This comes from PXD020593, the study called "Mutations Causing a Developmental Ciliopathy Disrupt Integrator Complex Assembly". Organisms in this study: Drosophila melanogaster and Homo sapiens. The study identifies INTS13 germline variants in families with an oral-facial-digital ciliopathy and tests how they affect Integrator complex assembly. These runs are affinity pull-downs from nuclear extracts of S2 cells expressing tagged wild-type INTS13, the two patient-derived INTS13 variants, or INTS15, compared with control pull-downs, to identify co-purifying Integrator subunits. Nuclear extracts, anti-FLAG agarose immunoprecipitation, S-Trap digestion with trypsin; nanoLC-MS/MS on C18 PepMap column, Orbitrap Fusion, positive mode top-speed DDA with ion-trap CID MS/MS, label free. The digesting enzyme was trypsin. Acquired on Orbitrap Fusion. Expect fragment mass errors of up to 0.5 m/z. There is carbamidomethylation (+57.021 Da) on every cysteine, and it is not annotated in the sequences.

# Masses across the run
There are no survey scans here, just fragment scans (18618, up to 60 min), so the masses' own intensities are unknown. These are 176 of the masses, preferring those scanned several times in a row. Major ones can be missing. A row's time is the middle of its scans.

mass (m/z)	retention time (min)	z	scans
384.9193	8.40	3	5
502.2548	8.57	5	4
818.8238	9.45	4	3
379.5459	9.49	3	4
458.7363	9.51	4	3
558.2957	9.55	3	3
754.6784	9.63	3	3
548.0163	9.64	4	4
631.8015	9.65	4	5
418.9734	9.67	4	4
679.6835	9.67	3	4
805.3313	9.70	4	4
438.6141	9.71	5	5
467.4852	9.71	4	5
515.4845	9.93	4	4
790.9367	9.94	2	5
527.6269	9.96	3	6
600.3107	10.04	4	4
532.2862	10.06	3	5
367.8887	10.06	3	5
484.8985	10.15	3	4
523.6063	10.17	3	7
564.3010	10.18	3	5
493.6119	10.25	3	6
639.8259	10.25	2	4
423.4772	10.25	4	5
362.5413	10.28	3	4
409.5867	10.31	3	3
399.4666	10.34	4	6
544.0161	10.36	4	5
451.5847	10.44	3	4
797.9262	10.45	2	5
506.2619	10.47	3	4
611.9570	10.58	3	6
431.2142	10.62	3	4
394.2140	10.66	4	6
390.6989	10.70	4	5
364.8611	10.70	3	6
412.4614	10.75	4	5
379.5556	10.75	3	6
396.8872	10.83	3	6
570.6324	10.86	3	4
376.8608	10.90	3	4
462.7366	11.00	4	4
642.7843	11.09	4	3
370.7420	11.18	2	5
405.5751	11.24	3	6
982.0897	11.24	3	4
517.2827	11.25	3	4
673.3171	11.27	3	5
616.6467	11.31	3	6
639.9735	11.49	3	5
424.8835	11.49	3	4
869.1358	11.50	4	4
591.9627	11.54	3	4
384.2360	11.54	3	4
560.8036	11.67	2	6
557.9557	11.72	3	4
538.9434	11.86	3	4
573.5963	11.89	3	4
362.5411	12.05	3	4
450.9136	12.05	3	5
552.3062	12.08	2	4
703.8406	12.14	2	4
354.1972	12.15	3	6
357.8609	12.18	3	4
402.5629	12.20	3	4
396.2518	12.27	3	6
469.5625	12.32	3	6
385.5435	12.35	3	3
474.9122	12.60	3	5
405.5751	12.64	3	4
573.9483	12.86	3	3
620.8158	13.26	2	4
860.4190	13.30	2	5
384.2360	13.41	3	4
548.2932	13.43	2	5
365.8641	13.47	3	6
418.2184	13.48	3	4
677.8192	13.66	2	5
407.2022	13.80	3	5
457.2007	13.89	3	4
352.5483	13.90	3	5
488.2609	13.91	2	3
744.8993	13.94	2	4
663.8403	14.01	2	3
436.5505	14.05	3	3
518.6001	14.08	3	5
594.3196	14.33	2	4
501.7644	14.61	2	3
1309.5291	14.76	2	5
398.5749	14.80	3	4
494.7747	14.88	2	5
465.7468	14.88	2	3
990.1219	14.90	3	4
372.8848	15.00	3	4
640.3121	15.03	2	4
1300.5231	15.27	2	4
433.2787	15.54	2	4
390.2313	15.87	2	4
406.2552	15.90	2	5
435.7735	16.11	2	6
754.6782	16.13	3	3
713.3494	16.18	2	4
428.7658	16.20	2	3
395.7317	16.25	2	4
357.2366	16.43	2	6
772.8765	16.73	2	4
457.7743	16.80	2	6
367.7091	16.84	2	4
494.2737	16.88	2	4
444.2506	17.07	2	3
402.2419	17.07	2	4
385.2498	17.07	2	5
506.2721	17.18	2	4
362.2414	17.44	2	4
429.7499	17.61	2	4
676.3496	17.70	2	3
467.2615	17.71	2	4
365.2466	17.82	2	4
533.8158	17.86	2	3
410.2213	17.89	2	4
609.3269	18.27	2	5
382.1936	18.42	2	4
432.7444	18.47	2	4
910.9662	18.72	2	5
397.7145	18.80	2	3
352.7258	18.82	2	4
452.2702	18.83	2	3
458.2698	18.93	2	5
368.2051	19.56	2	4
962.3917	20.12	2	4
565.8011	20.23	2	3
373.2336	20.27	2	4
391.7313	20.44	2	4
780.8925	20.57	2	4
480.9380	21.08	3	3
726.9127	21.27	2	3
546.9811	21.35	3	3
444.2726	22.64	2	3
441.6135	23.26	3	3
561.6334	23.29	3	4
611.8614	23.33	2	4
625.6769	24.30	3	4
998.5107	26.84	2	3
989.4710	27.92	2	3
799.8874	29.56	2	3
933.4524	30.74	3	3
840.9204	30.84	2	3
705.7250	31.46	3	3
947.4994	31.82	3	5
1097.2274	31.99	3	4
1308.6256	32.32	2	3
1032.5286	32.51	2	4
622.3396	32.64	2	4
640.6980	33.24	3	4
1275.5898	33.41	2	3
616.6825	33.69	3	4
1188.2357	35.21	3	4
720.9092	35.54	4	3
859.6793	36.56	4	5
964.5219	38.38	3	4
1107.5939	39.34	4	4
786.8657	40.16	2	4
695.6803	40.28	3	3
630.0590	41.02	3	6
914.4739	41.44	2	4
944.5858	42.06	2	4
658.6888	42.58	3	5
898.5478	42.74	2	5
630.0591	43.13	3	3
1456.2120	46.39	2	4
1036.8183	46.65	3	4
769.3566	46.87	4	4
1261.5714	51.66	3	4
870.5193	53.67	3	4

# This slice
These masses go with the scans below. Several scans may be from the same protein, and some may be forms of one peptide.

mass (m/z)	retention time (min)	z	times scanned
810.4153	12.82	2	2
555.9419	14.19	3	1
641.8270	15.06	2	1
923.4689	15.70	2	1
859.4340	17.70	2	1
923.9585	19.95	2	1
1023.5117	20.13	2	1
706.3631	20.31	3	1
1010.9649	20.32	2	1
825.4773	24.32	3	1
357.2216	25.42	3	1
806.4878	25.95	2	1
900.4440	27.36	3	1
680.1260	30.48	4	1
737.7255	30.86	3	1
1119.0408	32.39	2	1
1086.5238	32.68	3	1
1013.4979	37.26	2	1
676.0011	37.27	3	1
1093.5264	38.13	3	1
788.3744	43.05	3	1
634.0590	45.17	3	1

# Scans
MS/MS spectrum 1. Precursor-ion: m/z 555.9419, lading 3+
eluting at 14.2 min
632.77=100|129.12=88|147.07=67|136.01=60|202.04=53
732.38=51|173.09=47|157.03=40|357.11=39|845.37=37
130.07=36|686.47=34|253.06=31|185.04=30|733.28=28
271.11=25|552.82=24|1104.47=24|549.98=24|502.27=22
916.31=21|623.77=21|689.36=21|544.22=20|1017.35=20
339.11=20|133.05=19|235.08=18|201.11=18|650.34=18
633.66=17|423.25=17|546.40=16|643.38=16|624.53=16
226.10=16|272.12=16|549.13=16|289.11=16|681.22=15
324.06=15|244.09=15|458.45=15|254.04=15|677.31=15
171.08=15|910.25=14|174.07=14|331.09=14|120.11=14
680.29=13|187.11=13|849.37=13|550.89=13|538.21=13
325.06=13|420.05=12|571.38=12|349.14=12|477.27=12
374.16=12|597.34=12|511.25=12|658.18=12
Candidate peptides: {"SNSICSTALDDKNIK": "high"}
Fragment matches: 147.07 -> y1; 374.16 -> y3; 502.27 -> y4; 732.38 -> y6; 845.37 -> y7; 423.25 -> y7++; 1017.35 -> y9; 1104.47 -> y10; 552.82 -> y10++; 632.77 -> y11++; 689.36 -> y12++; 202.04 -> b2; 289.11 -> b3; 129.12 -> y1-H2O; 357.11 -> y3-NH3; 271.11 -> b3-H2O; 916.31 -> b9-H2O or y8; 549.98 -> precursor-H2O+++; 733.28 -> y6 13C

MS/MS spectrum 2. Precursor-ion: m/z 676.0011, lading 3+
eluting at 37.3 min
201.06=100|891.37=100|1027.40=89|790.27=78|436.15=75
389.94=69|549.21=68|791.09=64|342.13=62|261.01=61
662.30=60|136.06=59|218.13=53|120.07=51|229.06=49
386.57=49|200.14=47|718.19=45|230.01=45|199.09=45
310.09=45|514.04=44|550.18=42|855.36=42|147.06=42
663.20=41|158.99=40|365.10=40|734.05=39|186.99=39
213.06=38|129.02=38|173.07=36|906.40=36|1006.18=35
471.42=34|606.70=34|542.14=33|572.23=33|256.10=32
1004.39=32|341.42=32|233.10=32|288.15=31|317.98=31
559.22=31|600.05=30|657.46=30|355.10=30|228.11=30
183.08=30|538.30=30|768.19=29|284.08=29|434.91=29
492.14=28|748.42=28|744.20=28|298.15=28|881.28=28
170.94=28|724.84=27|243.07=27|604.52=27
Candidate peptides: {"EVMEEMGESLTQIIAFAK": "high"}
Fragment matches: 147.06 -> y1; 218.13 -> y2; 365.10 -> y3; 183.08 -> y3++; 436.15 -> y4; 549.21 -> y5; 662.30 -> y6; 790.27 -> y7; 891.37 -> y8; 229.06 -> b2; 129.02 -> y1-H2O; 201.06 -> a2; 120.07 -> immonium F

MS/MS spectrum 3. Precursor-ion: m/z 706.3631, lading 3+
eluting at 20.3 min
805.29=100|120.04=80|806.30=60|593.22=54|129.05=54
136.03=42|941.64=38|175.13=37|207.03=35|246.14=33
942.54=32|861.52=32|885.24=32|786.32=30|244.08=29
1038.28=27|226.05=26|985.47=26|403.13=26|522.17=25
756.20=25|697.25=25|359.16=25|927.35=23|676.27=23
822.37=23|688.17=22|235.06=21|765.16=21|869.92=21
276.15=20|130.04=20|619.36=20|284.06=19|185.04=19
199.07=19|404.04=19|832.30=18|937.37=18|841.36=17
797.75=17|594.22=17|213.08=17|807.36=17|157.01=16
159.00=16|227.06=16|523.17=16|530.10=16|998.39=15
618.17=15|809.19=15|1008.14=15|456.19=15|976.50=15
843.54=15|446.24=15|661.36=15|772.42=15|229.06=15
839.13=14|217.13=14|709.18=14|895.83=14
Candidate peptides: unidentified

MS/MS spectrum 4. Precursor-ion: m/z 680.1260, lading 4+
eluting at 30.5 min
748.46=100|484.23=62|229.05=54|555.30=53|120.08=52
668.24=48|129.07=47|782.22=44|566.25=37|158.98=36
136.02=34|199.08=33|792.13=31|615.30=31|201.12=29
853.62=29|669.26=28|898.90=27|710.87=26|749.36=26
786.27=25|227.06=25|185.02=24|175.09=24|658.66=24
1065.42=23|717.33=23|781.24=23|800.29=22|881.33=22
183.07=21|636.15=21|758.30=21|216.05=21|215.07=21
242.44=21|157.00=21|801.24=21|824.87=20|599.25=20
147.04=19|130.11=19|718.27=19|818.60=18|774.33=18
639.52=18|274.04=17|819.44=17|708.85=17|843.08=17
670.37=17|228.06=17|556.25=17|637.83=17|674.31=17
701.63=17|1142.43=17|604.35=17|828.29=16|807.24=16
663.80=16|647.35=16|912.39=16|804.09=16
Candidate peptides: {"ASSQTLAFRPFQIKDDMLLAPIVR": "high"}
Fragment matches: 175.09 -> y1; 274.04 -> y2; 484.23 -> y4; 555.30 -> y5; 912.39 -> y8; 1142.43 -> y10; 1065.42 -> y18++; 748.46 -> y19+++; 782.22 -> y20+++; 158.98 -> b2; 157.00 -> y1-H2O; 668.24 -> y6 or b12++; 120.08 -> immonium F; 556.25 -> y5 13C

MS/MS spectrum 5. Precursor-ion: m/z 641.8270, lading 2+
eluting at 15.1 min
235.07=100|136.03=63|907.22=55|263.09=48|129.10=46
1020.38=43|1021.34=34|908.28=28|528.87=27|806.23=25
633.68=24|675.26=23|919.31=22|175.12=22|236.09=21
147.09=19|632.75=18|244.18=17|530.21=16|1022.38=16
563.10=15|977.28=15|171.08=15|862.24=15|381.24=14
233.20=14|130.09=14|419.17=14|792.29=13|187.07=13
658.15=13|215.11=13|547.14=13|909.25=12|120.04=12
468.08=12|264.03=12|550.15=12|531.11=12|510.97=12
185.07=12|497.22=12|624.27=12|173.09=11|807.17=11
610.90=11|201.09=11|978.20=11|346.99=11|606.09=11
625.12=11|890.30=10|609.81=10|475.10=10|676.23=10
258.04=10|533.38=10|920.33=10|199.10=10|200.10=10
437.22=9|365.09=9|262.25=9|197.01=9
Candidate peptides: {"YVITMQQGSQK": "high"}
Fragment matches: 147.09 -> y1; 419.17 -> y4; 547.14 -> y5; 675.26 -> y6; 806.23 -> y7; 907.22 -> y8; 1020.38 -> y9; 510.97 -> y9++; 263.09 -> b2; 129.10 -> y1-H2O; 258.04 -> y2-NH3; 530.21 -> y5-NH3; 890.30 -> y8-NH3; 235.07 -> a2; 632.75 -> precursor-H2O++; 676.23 -> y6 13C; 807.17 -> y7 13C; 908.28 -> y8 13C; 1021.34 -> y9 13C

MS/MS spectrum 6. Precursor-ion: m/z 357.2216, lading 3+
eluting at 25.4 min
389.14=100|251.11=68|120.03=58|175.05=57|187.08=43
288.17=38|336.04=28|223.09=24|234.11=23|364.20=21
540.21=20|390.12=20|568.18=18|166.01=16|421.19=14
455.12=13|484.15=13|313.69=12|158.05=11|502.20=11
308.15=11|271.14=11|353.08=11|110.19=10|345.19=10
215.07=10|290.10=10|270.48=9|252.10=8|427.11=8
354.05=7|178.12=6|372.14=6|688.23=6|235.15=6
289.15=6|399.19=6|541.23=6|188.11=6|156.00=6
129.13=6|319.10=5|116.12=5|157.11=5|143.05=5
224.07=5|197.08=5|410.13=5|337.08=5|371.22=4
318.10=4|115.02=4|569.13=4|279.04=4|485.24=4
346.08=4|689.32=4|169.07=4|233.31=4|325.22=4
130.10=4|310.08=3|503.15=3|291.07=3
Candidate peptides: {"LHLGFLTIR": "high"}
Fragment matches: 175.05 -> y1; 288.17 -> y2; 389.14 -> y3; 502.20 -> y4; 325.22 -> y5++; 251.11 -> b2; 364.20 -> b3; 421.19 -> b4; 568.18 -> b5; 158.05 -> y1-NH3; 271.14 -> y2-NH3; 371.22 -> y3-H2O; 372.14 -> y3-NH3; 223.09 -> a2; 120.03 -> immonium F; 390.12 -> y3 13C; 503.15 -> y4 13C; 569.13 -> b5 13C

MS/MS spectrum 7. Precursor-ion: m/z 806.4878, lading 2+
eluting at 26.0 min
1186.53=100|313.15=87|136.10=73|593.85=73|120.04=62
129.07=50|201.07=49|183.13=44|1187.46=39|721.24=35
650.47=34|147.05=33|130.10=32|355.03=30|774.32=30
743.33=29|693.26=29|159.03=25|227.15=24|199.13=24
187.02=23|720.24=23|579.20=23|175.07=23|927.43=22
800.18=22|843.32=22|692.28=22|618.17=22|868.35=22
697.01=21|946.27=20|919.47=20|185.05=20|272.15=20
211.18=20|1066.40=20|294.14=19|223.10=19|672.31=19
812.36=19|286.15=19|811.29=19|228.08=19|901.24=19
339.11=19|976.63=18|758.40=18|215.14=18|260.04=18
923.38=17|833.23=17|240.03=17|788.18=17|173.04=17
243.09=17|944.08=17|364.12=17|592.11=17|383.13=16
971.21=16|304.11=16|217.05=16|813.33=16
Candidate peptides: {"LAQLPGIQVLGPIHR": "high"}
Fragment matches: 175.07 -> y1; 579.20 -> y5; 692.28 -> y6; 919.47 -> y8; 1186.53 -> y11; 593.85 -> y11++; 650.47 -> y12++; 185.05 -> b2; 313.15 -> b3; 693.26 -> b7; 774.32 -> y7-NH3; 1187.46 -> y11 13C

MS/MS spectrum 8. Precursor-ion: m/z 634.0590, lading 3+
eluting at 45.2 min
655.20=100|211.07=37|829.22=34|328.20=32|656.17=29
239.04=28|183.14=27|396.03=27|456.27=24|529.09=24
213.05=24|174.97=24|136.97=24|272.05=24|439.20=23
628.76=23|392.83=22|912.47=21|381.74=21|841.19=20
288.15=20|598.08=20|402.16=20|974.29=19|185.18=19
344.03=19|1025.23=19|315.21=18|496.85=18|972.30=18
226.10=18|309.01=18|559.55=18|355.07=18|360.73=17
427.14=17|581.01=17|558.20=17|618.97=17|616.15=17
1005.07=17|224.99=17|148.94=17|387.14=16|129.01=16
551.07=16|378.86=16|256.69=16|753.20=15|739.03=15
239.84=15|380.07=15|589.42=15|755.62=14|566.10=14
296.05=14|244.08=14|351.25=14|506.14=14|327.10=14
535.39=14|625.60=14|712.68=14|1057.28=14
Candidate peptides: no confident match

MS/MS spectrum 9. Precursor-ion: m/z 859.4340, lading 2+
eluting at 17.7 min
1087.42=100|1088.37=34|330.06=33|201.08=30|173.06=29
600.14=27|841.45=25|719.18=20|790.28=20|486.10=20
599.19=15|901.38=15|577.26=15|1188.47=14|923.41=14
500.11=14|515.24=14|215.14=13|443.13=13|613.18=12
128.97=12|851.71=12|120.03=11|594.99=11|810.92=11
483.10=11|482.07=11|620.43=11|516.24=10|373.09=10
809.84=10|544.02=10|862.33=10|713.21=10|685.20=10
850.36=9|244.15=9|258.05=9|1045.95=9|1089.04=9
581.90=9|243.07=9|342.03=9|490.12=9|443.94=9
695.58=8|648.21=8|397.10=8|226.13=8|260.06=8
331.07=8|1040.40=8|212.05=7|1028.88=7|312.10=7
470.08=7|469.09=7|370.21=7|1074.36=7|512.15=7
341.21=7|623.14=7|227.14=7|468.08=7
Candidate peptides: {"TVELSTPEAAAASANSAK": "high"}
Fragment matches: 490.12 -> y5; 577.26 -> y6; 648.21 -> y7; 719.18 -> y8; 790.28 -> y9; 1087.42 -> y12; 1188.47 -> y13; 594.99 -> y13++; 201.08 -> b2; 330.06 -> b3; 443.13 -> b4; 128.97 -> y1-H2O; 312.10 -> b3-H2O; 512.15 -> b5-H2O; 613.18 -> b6-H2O; 173.06 -> a2; 850.36 -> precursor-H2O++; 1088.37 -> y12 13C

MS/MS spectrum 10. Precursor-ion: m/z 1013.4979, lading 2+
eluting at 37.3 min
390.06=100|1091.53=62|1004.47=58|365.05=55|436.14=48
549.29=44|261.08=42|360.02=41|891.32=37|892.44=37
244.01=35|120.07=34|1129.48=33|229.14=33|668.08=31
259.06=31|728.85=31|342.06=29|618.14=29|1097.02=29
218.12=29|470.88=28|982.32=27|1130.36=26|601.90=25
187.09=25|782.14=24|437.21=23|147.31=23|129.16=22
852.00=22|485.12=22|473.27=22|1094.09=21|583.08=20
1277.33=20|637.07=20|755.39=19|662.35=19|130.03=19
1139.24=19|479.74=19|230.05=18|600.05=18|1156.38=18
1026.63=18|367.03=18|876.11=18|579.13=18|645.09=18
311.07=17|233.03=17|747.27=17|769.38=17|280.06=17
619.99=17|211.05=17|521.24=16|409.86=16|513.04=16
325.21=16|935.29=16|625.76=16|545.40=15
The same neutral mass as scan 2, at another charge and at about the same time. Recurring here: scan 2's b2, y2, y3, y4, y5, y6 and y8.
Candidate peptides: {"EVMEEMGESLTQIIAFAK": "high"}
Fragment matches: 218.12 -> y2; 365.05 -> y3; 436.14 -> y4; 549.29 -> y5; 662.35 -> y6; 891.32 -> y8; 1091.53 -> y10; 769.38 -> y14++; 229.14 -> b2; 360.02 -> b3; 618.14 -> b5; 935.29 -> b8; 211.05 -> b2-H2O; 342.06 -> b3-H2O; 600.05 -> b5-H2O; 120.07 -> immonium F

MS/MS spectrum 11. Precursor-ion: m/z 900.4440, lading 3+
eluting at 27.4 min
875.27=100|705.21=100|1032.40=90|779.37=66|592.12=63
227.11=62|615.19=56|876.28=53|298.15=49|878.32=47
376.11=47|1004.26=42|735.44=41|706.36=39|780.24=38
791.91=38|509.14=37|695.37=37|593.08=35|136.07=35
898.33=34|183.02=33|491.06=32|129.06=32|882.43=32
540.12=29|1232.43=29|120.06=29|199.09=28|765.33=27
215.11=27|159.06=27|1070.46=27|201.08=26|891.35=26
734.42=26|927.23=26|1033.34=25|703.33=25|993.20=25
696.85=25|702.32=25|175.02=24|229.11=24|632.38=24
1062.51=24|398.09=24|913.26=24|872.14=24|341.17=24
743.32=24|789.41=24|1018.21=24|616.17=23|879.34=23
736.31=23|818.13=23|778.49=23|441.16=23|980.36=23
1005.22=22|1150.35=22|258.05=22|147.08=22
Candidate peptides: {"VAMTHPAAVTTCNLDLEGLITDSNR": "high"}
Fragment matches: 175.02 -> y1; 376.11 -> y3; 491.06 -> y4; 592.12 -> y5; 705.21 -> y6; 875.27 -> y8; 1004.26 -> y9; 1232.43 -> y11; 1032.40 -> y19++; 540.12 -> b5; 779.37 -> b8; 878.32 -> b9; 734.42 -> b14++; 791.91 -> b15++; 913.26 -> b17++; 1062.51 -> b11-H2O; 706.36 -> y6 13C; 780.24 -> b8 13C; 876.28 -> y8 13C; 879.34 -> b9 13C; 1005.22 -> y9 13C

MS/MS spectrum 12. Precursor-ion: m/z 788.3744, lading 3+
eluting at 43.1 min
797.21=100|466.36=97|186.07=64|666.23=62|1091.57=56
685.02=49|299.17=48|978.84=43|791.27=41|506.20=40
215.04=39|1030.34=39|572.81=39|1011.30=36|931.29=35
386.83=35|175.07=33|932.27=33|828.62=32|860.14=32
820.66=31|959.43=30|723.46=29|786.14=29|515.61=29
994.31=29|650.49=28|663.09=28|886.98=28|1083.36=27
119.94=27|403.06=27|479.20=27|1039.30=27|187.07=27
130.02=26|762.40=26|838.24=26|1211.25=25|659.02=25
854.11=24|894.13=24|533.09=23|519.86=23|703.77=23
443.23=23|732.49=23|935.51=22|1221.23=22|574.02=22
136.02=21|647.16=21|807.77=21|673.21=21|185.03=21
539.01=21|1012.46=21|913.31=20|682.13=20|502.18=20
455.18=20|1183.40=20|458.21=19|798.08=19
Candidate peptides: {"ANIYFTDDVIEATIMCMISR": "fairly high"}
Fragment matches: 175.07 -> y1; 506.20 -> y4; 666.23 -> y5; 797.21 -> y6; 1011.30 -> y8; 663.09 -> y11++; 186.07 -> b2; 299.17 -> b3; 1039.30 -> b9; 119.94 -> immonium F; 136.02 -> immonium Y; 798.08 -> y6 13C; 1012.46 -> y8 13C

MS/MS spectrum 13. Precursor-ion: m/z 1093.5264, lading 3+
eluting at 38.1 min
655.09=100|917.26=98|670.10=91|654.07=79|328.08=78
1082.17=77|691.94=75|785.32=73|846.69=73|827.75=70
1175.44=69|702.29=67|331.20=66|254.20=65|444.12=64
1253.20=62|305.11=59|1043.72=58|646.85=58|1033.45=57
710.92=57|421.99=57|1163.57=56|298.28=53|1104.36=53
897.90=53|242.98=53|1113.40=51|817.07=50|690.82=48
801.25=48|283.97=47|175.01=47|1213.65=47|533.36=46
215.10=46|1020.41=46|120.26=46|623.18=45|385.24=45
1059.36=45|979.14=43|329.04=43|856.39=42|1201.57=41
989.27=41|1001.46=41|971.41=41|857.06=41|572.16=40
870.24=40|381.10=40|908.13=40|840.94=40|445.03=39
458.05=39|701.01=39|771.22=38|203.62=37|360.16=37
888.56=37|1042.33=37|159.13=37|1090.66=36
Candidate peptides: no reliable match

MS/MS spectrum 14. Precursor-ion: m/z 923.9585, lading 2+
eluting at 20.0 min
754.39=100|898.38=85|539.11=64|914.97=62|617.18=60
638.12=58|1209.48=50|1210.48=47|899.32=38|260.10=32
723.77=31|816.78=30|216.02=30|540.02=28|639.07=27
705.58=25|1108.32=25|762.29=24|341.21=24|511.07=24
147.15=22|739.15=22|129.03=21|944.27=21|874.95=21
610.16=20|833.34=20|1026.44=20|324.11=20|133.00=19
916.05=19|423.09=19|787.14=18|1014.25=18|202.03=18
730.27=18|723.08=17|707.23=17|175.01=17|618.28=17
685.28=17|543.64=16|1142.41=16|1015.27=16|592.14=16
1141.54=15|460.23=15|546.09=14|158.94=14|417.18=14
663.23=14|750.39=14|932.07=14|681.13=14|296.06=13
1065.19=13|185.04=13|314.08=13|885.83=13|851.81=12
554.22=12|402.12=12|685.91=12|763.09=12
Candidate peptides: {"SQWHVTFQAGSGTAELK": "high"}
Fragment matches: 147.15 -> y1; 260.10 -> y2; 460.23 -> y4; 762.29 -> y8; 833.34 -> y9; 417.18 -> y9++; 1108.32 -> y11; 1209.48 -> y12; 723.77 -> y14++; 816.78 -> y15++; 216.02 -> b2; 402.12 -> b3; 539.11 -> b4; 638.12 -> b5; 739.15 -> b6; 1014.25 -> b8; 1142.41 -> b10; 129.03 -> y1-H2O; 944.27 -> y10-NH3; 511.07 -> a4; 610.16 -> a5; 914.97 -> precursor-H2O++; 158.94 -> immonium W; 540.02 -> b4 13C; 639.07 -> b5 13C; 763.09 -> y8 13C; 1210.48 -> y12 13C

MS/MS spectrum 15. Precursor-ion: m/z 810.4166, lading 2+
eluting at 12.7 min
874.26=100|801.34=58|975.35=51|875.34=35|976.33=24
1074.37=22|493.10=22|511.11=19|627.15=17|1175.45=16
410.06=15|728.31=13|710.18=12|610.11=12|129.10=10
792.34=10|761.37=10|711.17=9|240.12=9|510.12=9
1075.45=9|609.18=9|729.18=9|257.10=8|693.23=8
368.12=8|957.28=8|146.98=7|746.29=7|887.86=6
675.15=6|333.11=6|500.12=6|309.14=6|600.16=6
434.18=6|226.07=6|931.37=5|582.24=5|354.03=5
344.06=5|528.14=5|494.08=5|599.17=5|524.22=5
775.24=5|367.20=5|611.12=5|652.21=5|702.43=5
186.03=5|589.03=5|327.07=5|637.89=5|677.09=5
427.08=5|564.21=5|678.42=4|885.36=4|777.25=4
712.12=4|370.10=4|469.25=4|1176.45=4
Candidate peptides: {"QGTGTTVTPGGSAATSVK": "high"}
Fragment matches: 146.98 -> y1; 333.11 -> y3; 434.18 -> y4; 777.25 -> y9; 874.26 -> y10; 975.35 -> y11; 1074.37 -> y12; 1175.45 -> y13; 186.03 -> b2; 344.06 -> b4; 129.10 -> y1-H2O; 327.07 -> b4-NH3; 427.08 -> b5-H2O; 528.14 -> b6-H2O; 627.15 -> b7-H2O; 728.31 -> b8-H2O; 801.34 -> precursor-H2O++; 875.34 -> y10 13C; 976.33 -> y11 13C; 1075.45 -> y12 13C; 1176.45 -> y13 13C

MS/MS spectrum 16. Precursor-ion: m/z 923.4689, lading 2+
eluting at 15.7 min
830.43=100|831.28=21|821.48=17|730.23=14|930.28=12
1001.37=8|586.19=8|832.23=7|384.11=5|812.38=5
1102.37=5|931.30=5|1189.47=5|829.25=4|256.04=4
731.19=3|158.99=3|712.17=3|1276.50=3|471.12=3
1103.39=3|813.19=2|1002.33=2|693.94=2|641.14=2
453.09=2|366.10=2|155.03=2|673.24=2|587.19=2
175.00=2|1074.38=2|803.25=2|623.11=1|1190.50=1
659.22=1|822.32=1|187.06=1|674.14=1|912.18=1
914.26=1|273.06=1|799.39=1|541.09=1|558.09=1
Candidate peptides: {"SVPGTQSSTAVTGSPSGGIR": "high"}
Fragment matches: 175.00 -> y1; 586.19 -> y6; 673.24 -> y7; 730.23 -> y8; 831.28 -> y9; 930.28 -> y10; 1001.37 -> y11; 1102.37 -> y12; 1189.47 -> y13; 1276.50 -> y14; 830.43 -> y18++; 384.11 -> y4-H2O; 471.12 -> y5-H2O; 712.17 -> y8-H2O; 821.48 -> y18-H2O++; 158.99 -> a2; 256.04 -> a3; 587.19 -> y6 13C; 731.19 -> y8 13C; 832.23 -> y9 13C; 931.30 -> y10 13C; 1002.33 -> y11 13C; 1103.39 -> y12 13C; 1190.50 -> y13 13C

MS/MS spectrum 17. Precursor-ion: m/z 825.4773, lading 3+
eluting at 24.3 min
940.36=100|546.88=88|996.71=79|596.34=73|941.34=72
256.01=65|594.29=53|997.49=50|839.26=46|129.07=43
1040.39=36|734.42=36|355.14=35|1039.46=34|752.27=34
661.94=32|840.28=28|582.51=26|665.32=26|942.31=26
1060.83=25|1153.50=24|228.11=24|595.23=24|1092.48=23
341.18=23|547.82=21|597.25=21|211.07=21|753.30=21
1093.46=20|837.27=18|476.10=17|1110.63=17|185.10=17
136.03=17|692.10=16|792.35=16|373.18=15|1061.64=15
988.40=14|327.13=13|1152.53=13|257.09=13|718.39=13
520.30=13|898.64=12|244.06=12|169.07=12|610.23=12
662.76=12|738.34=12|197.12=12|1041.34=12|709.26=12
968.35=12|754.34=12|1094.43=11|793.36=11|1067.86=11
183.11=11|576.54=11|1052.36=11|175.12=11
Candidate peptides: {"AAIVKPVIANDVMLVTSSAPRPPK": "high"}
Fragment matches: 244.06 -> y2; 341.18 -> y3; 594.29 -> y5; 665.32 -> y6; 752.27 -> y7; 839.26 -> y8; 940.36 -> y9; 1039.46 -> y10; 520.30 -> y10++; 1152.53 -> y11; 692.10 -> y13++; 898.64 -> y17++; 996.71 -> y19++; 256.01 -> b3; 355.14 -> b4; 792.35 -> b8; 1092.48 -> b11; 546.88 -> b11++; 596.34 -> b12++; 661.94 -> b13++; 718.39 -> b14++; 709.26 -> b14-H2O++; 228.11 -> a3; 327.13 -> a4; 595.23 -> y5 13C; 753.30 -> y7 13C; 840.28 -> y8 13C; 941.34 -> y9 13C; 1093.46 -> b11 13C

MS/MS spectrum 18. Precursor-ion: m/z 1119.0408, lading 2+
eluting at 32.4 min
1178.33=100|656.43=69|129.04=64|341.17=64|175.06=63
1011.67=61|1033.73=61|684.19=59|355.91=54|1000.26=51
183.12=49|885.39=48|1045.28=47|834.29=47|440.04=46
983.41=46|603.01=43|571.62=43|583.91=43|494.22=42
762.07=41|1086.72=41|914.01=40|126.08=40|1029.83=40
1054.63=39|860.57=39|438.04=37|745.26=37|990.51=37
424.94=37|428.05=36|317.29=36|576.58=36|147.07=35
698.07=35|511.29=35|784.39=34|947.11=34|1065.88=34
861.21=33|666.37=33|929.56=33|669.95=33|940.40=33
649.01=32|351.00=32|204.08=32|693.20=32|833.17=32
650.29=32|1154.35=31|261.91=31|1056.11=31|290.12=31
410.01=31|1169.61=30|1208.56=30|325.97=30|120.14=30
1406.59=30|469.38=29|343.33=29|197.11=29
Candidate peptides: {"KLVDEVFNNAMDVLTEEDR": "high"}
Fragment matches: 175.06 -> y1; 290.12 -> y2; 649.01 -> y5; 762.07 -> y6; 861.21 -> y7; 1178.33 -> y10; 1406.59 -> y12; 341.17 -> b3; 684.19 -> b6; 438.04 -> b4-H2O; 120.14 -> immonium F

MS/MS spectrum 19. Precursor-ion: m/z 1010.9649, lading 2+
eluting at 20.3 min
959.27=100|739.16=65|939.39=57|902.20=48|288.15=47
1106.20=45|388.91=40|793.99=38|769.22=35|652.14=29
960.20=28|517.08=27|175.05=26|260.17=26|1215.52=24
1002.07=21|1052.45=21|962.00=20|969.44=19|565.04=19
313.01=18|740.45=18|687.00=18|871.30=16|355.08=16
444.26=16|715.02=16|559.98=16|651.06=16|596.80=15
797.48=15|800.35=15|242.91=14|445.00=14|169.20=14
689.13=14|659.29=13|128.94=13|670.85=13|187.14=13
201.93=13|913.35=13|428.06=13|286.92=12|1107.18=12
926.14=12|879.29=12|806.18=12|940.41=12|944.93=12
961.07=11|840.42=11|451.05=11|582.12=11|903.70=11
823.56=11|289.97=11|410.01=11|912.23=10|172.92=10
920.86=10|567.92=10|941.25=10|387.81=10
Candidate peptides: {"VCEVCSAYLGIHDNDIR": "high"}
Fragment matches: 175.05 -> y1; 288.15 -> y2; 517.08 -> y4; 769.22 -> y6; 939.39 -> y8; 1052.45 -> y9; 1215.52 -> y10; 260.17 -> b2; 388.91 -> b3; 806.18 -> b7; 969.44 -> b8; 1002.07 -> precursor-H2O++; 940.41 -> y8 13C

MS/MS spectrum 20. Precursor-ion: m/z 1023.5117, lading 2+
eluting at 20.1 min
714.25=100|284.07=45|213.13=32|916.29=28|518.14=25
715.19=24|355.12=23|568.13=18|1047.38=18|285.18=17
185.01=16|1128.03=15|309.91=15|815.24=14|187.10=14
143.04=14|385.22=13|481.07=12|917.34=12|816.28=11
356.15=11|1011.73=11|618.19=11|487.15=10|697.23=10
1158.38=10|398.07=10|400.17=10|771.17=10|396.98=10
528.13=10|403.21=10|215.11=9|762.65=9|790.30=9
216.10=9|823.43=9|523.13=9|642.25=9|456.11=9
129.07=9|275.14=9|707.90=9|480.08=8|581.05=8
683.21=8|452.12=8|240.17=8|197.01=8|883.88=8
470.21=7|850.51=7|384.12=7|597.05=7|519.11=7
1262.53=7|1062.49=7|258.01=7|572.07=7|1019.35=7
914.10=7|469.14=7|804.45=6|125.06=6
Candidate peptides: {"LVAVNADTSQMTTPVDQQK": "high"}
Fragment matches: 275.14 -> y2; 403.21 -> y3; 518.14 -> y4; 714.25 -> y6; 815.24 -> y7; 916.29 -> y8; 1047.38 -> y9; 1262.53 -> y11; 213.13 -> b2; 284.07 -> b3; 568.13 -> b6; 683.21 -> b7; 258.01 -> y2-NH3; 697.23 -> y6-NH3; 823.43 -> y15-H2O++; 480.08 -> b5-NH3; 185.01 -> a2; 355.12 -> a4; 469.14 -> a5; 519.11 -> y4 13C; 715.19 -> y6 13C

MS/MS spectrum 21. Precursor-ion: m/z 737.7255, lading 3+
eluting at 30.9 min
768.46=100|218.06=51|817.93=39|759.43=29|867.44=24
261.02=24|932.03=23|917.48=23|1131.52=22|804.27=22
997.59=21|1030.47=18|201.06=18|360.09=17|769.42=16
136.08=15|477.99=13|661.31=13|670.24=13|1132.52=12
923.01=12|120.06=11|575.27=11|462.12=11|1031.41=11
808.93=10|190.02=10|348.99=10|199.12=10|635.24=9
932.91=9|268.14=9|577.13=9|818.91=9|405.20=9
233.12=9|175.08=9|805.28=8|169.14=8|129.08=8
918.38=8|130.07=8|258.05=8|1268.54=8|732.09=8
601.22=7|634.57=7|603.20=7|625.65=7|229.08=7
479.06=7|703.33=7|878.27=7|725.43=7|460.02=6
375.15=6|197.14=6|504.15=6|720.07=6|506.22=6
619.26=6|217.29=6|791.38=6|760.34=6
Candidate peptides: {"GCMEVVPVAHTLITQISSIR": "high"}
Fragment matches: 175.08 -> y1; 375.15 -> y3; 462.12 -> y4; 575.27 -> y5; 703.33 -> y6; 804.27 -> y7; 917.48 -> y8; 1030.47 -> y9; 1131.52 -> y10; 1268.54 -> y11; 635.24 -> y11++; 670.24 -> y12++; 720.07 -> y13++; 768.46 -> y14++; 817.93 -> y15++; 867.44 -> y16++; 932.03 -> y17++; 997.59 -> y18++; 218.06 -> b2; 348.99 -> b3; 477.99 -> b4; 577.13 -> b5; 661.31 -> y12-H2O++; 759.43 -> y14-H2O++; 808.93 -> y15-H2O++; 923.01 -> y17-H2O++; 460.02 -> b4-H2O; 190.02 -> a2; 805.28 -> y7 13C; 918.38 -> y8 13C; 1031.41 -> y9 13C; 1132.52 -> y10 13C

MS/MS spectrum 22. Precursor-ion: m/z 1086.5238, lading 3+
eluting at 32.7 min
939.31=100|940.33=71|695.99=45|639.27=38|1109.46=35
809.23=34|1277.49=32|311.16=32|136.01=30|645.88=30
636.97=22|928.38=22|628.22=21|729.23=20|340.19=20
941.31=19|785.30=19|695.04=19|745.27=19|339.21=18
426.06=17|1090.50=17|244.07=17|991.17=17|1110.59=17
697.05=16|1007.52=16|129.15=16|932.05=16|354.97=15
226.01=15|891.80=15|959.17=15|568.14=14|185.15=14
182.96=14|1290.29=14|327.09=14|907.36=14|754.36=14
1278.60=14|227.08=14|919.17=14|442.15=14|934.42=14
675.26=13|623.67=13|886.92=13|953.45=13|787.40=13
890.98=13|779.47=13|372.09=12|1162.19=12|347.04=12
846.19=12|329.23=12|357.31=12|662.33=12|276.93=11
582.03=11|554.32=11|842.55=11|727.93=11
Candidate peptides: {"TKDEEDDDDVQVIDYLSPAGLPIEVEQPK": "fairly high"}
Fragment matches: 244.07 -> y2; 372.09 -> y3; 729.23 -> y6; 939.31 -> y8; 1109.46 -> y10; 1277.49 -> y12; 639.27 -> y12++; 1162.19 -> b10; 1290.29 -> b11; 645.88 -> b11++; 809.23 -> b14++; 890.98 -> b15++; 226.01 -> y2-H2O; 327.09 -> b3-H2O; 136.01 -> immonium Y; 940.33 -> y8 13C; 1110.59 -> y10 13C; 1278.60 -> y12 13C

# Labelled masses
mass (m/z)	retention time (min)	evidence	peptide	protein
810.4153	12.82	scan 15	QGTGTTVTPGGSAATSVK	mip120
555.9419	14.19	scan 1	SNSICSTALDDKNIK	Ankrd11
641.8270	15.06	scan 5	YVITMQQGSQK	mip120
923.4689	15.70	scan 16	SVPGTQSSTAVTGSPSGGIR	mip120
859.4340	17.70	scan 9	TVELSTPEAAAASANSAK	Caf1-180
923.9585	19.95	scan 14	SQWHVTFQAGSGTAELK	cpa
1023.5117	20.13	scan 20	LVAVNADTSQMTTPVDQQK	Tdg
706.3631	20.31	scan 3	unassigned	-
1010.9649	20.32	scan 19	VCEVCSAYLGIHDNDIR	Alsin2
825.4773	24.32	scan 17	AAIVKPVIANDVMLVTSSAPRPPK	gammaCOP
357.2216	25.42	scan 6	LHLGFLTIR	Alsin2
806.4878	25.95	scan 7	LAQLPGIQVLGPIHR	gammaCOP
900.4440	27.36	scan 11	VAMTHPAAVTTCNLDLEGLITDSNR	gammaCOP
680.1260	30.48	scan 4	ASSQTLAFRPFQIKDDMLLAPIVR	Caf1-180
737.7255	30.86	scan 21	GCMEVVPVAHTLITQISSIR	Mtr4
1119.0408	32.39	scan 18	KLVDEVFNNAMDVLTEEDR	Mtr4
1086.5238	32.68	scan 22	TKDEEDDDDVQVIDYLSPAGLPIEVEQPK	Caf1-180
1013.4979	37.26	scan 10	EVMEEMGESLTQIIAFAK	mip120
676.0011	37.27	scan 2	EVMEEMGESLTQIIAFAK	mip120
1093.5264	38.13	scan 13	unassigned	-
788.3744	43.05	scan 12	ANIYFTDDVIEATIMCMISR	mip120
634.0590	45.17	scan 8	unassigned	-

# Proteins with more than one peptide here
- Scans 2, 5, 10, 12, 15 and 16: 5 peptides of Protein lin-54 homolog (mip120, A1Z9E2). These scans cover residues 164-183, 285-302, 557-567, 882-901 and 918-935 of its 950 residues.
- Scans 4, 9 and 22: 3 peptides of Chromatin assembly factor 1, p180 subunit (Caf1-180, Q9W3D1). These scans cover residues 642-665, 734-762 and 1020-1037 of its 1183 residues.
- Scans 6 and 19: 2 peptides of Putative RNA-binding protein Alsin2 (Alsin2, Q9VVI1). These scans cover residues 194-210 and 219-227 of its 420 residues.
- Scans 7, 11 and 17: 3 peptides of Coatomer subunit gamma (gammaCOP, Q8I0G5). These scans cover residues 323-347, 591-614 and 625-639 of its 883 residues.
- Scans 18 and 21: 2 peptides of RNA helicase (Mtr4, Q9Y134). These scans cover residues 434-452 and 737-756 of its 1055 residues.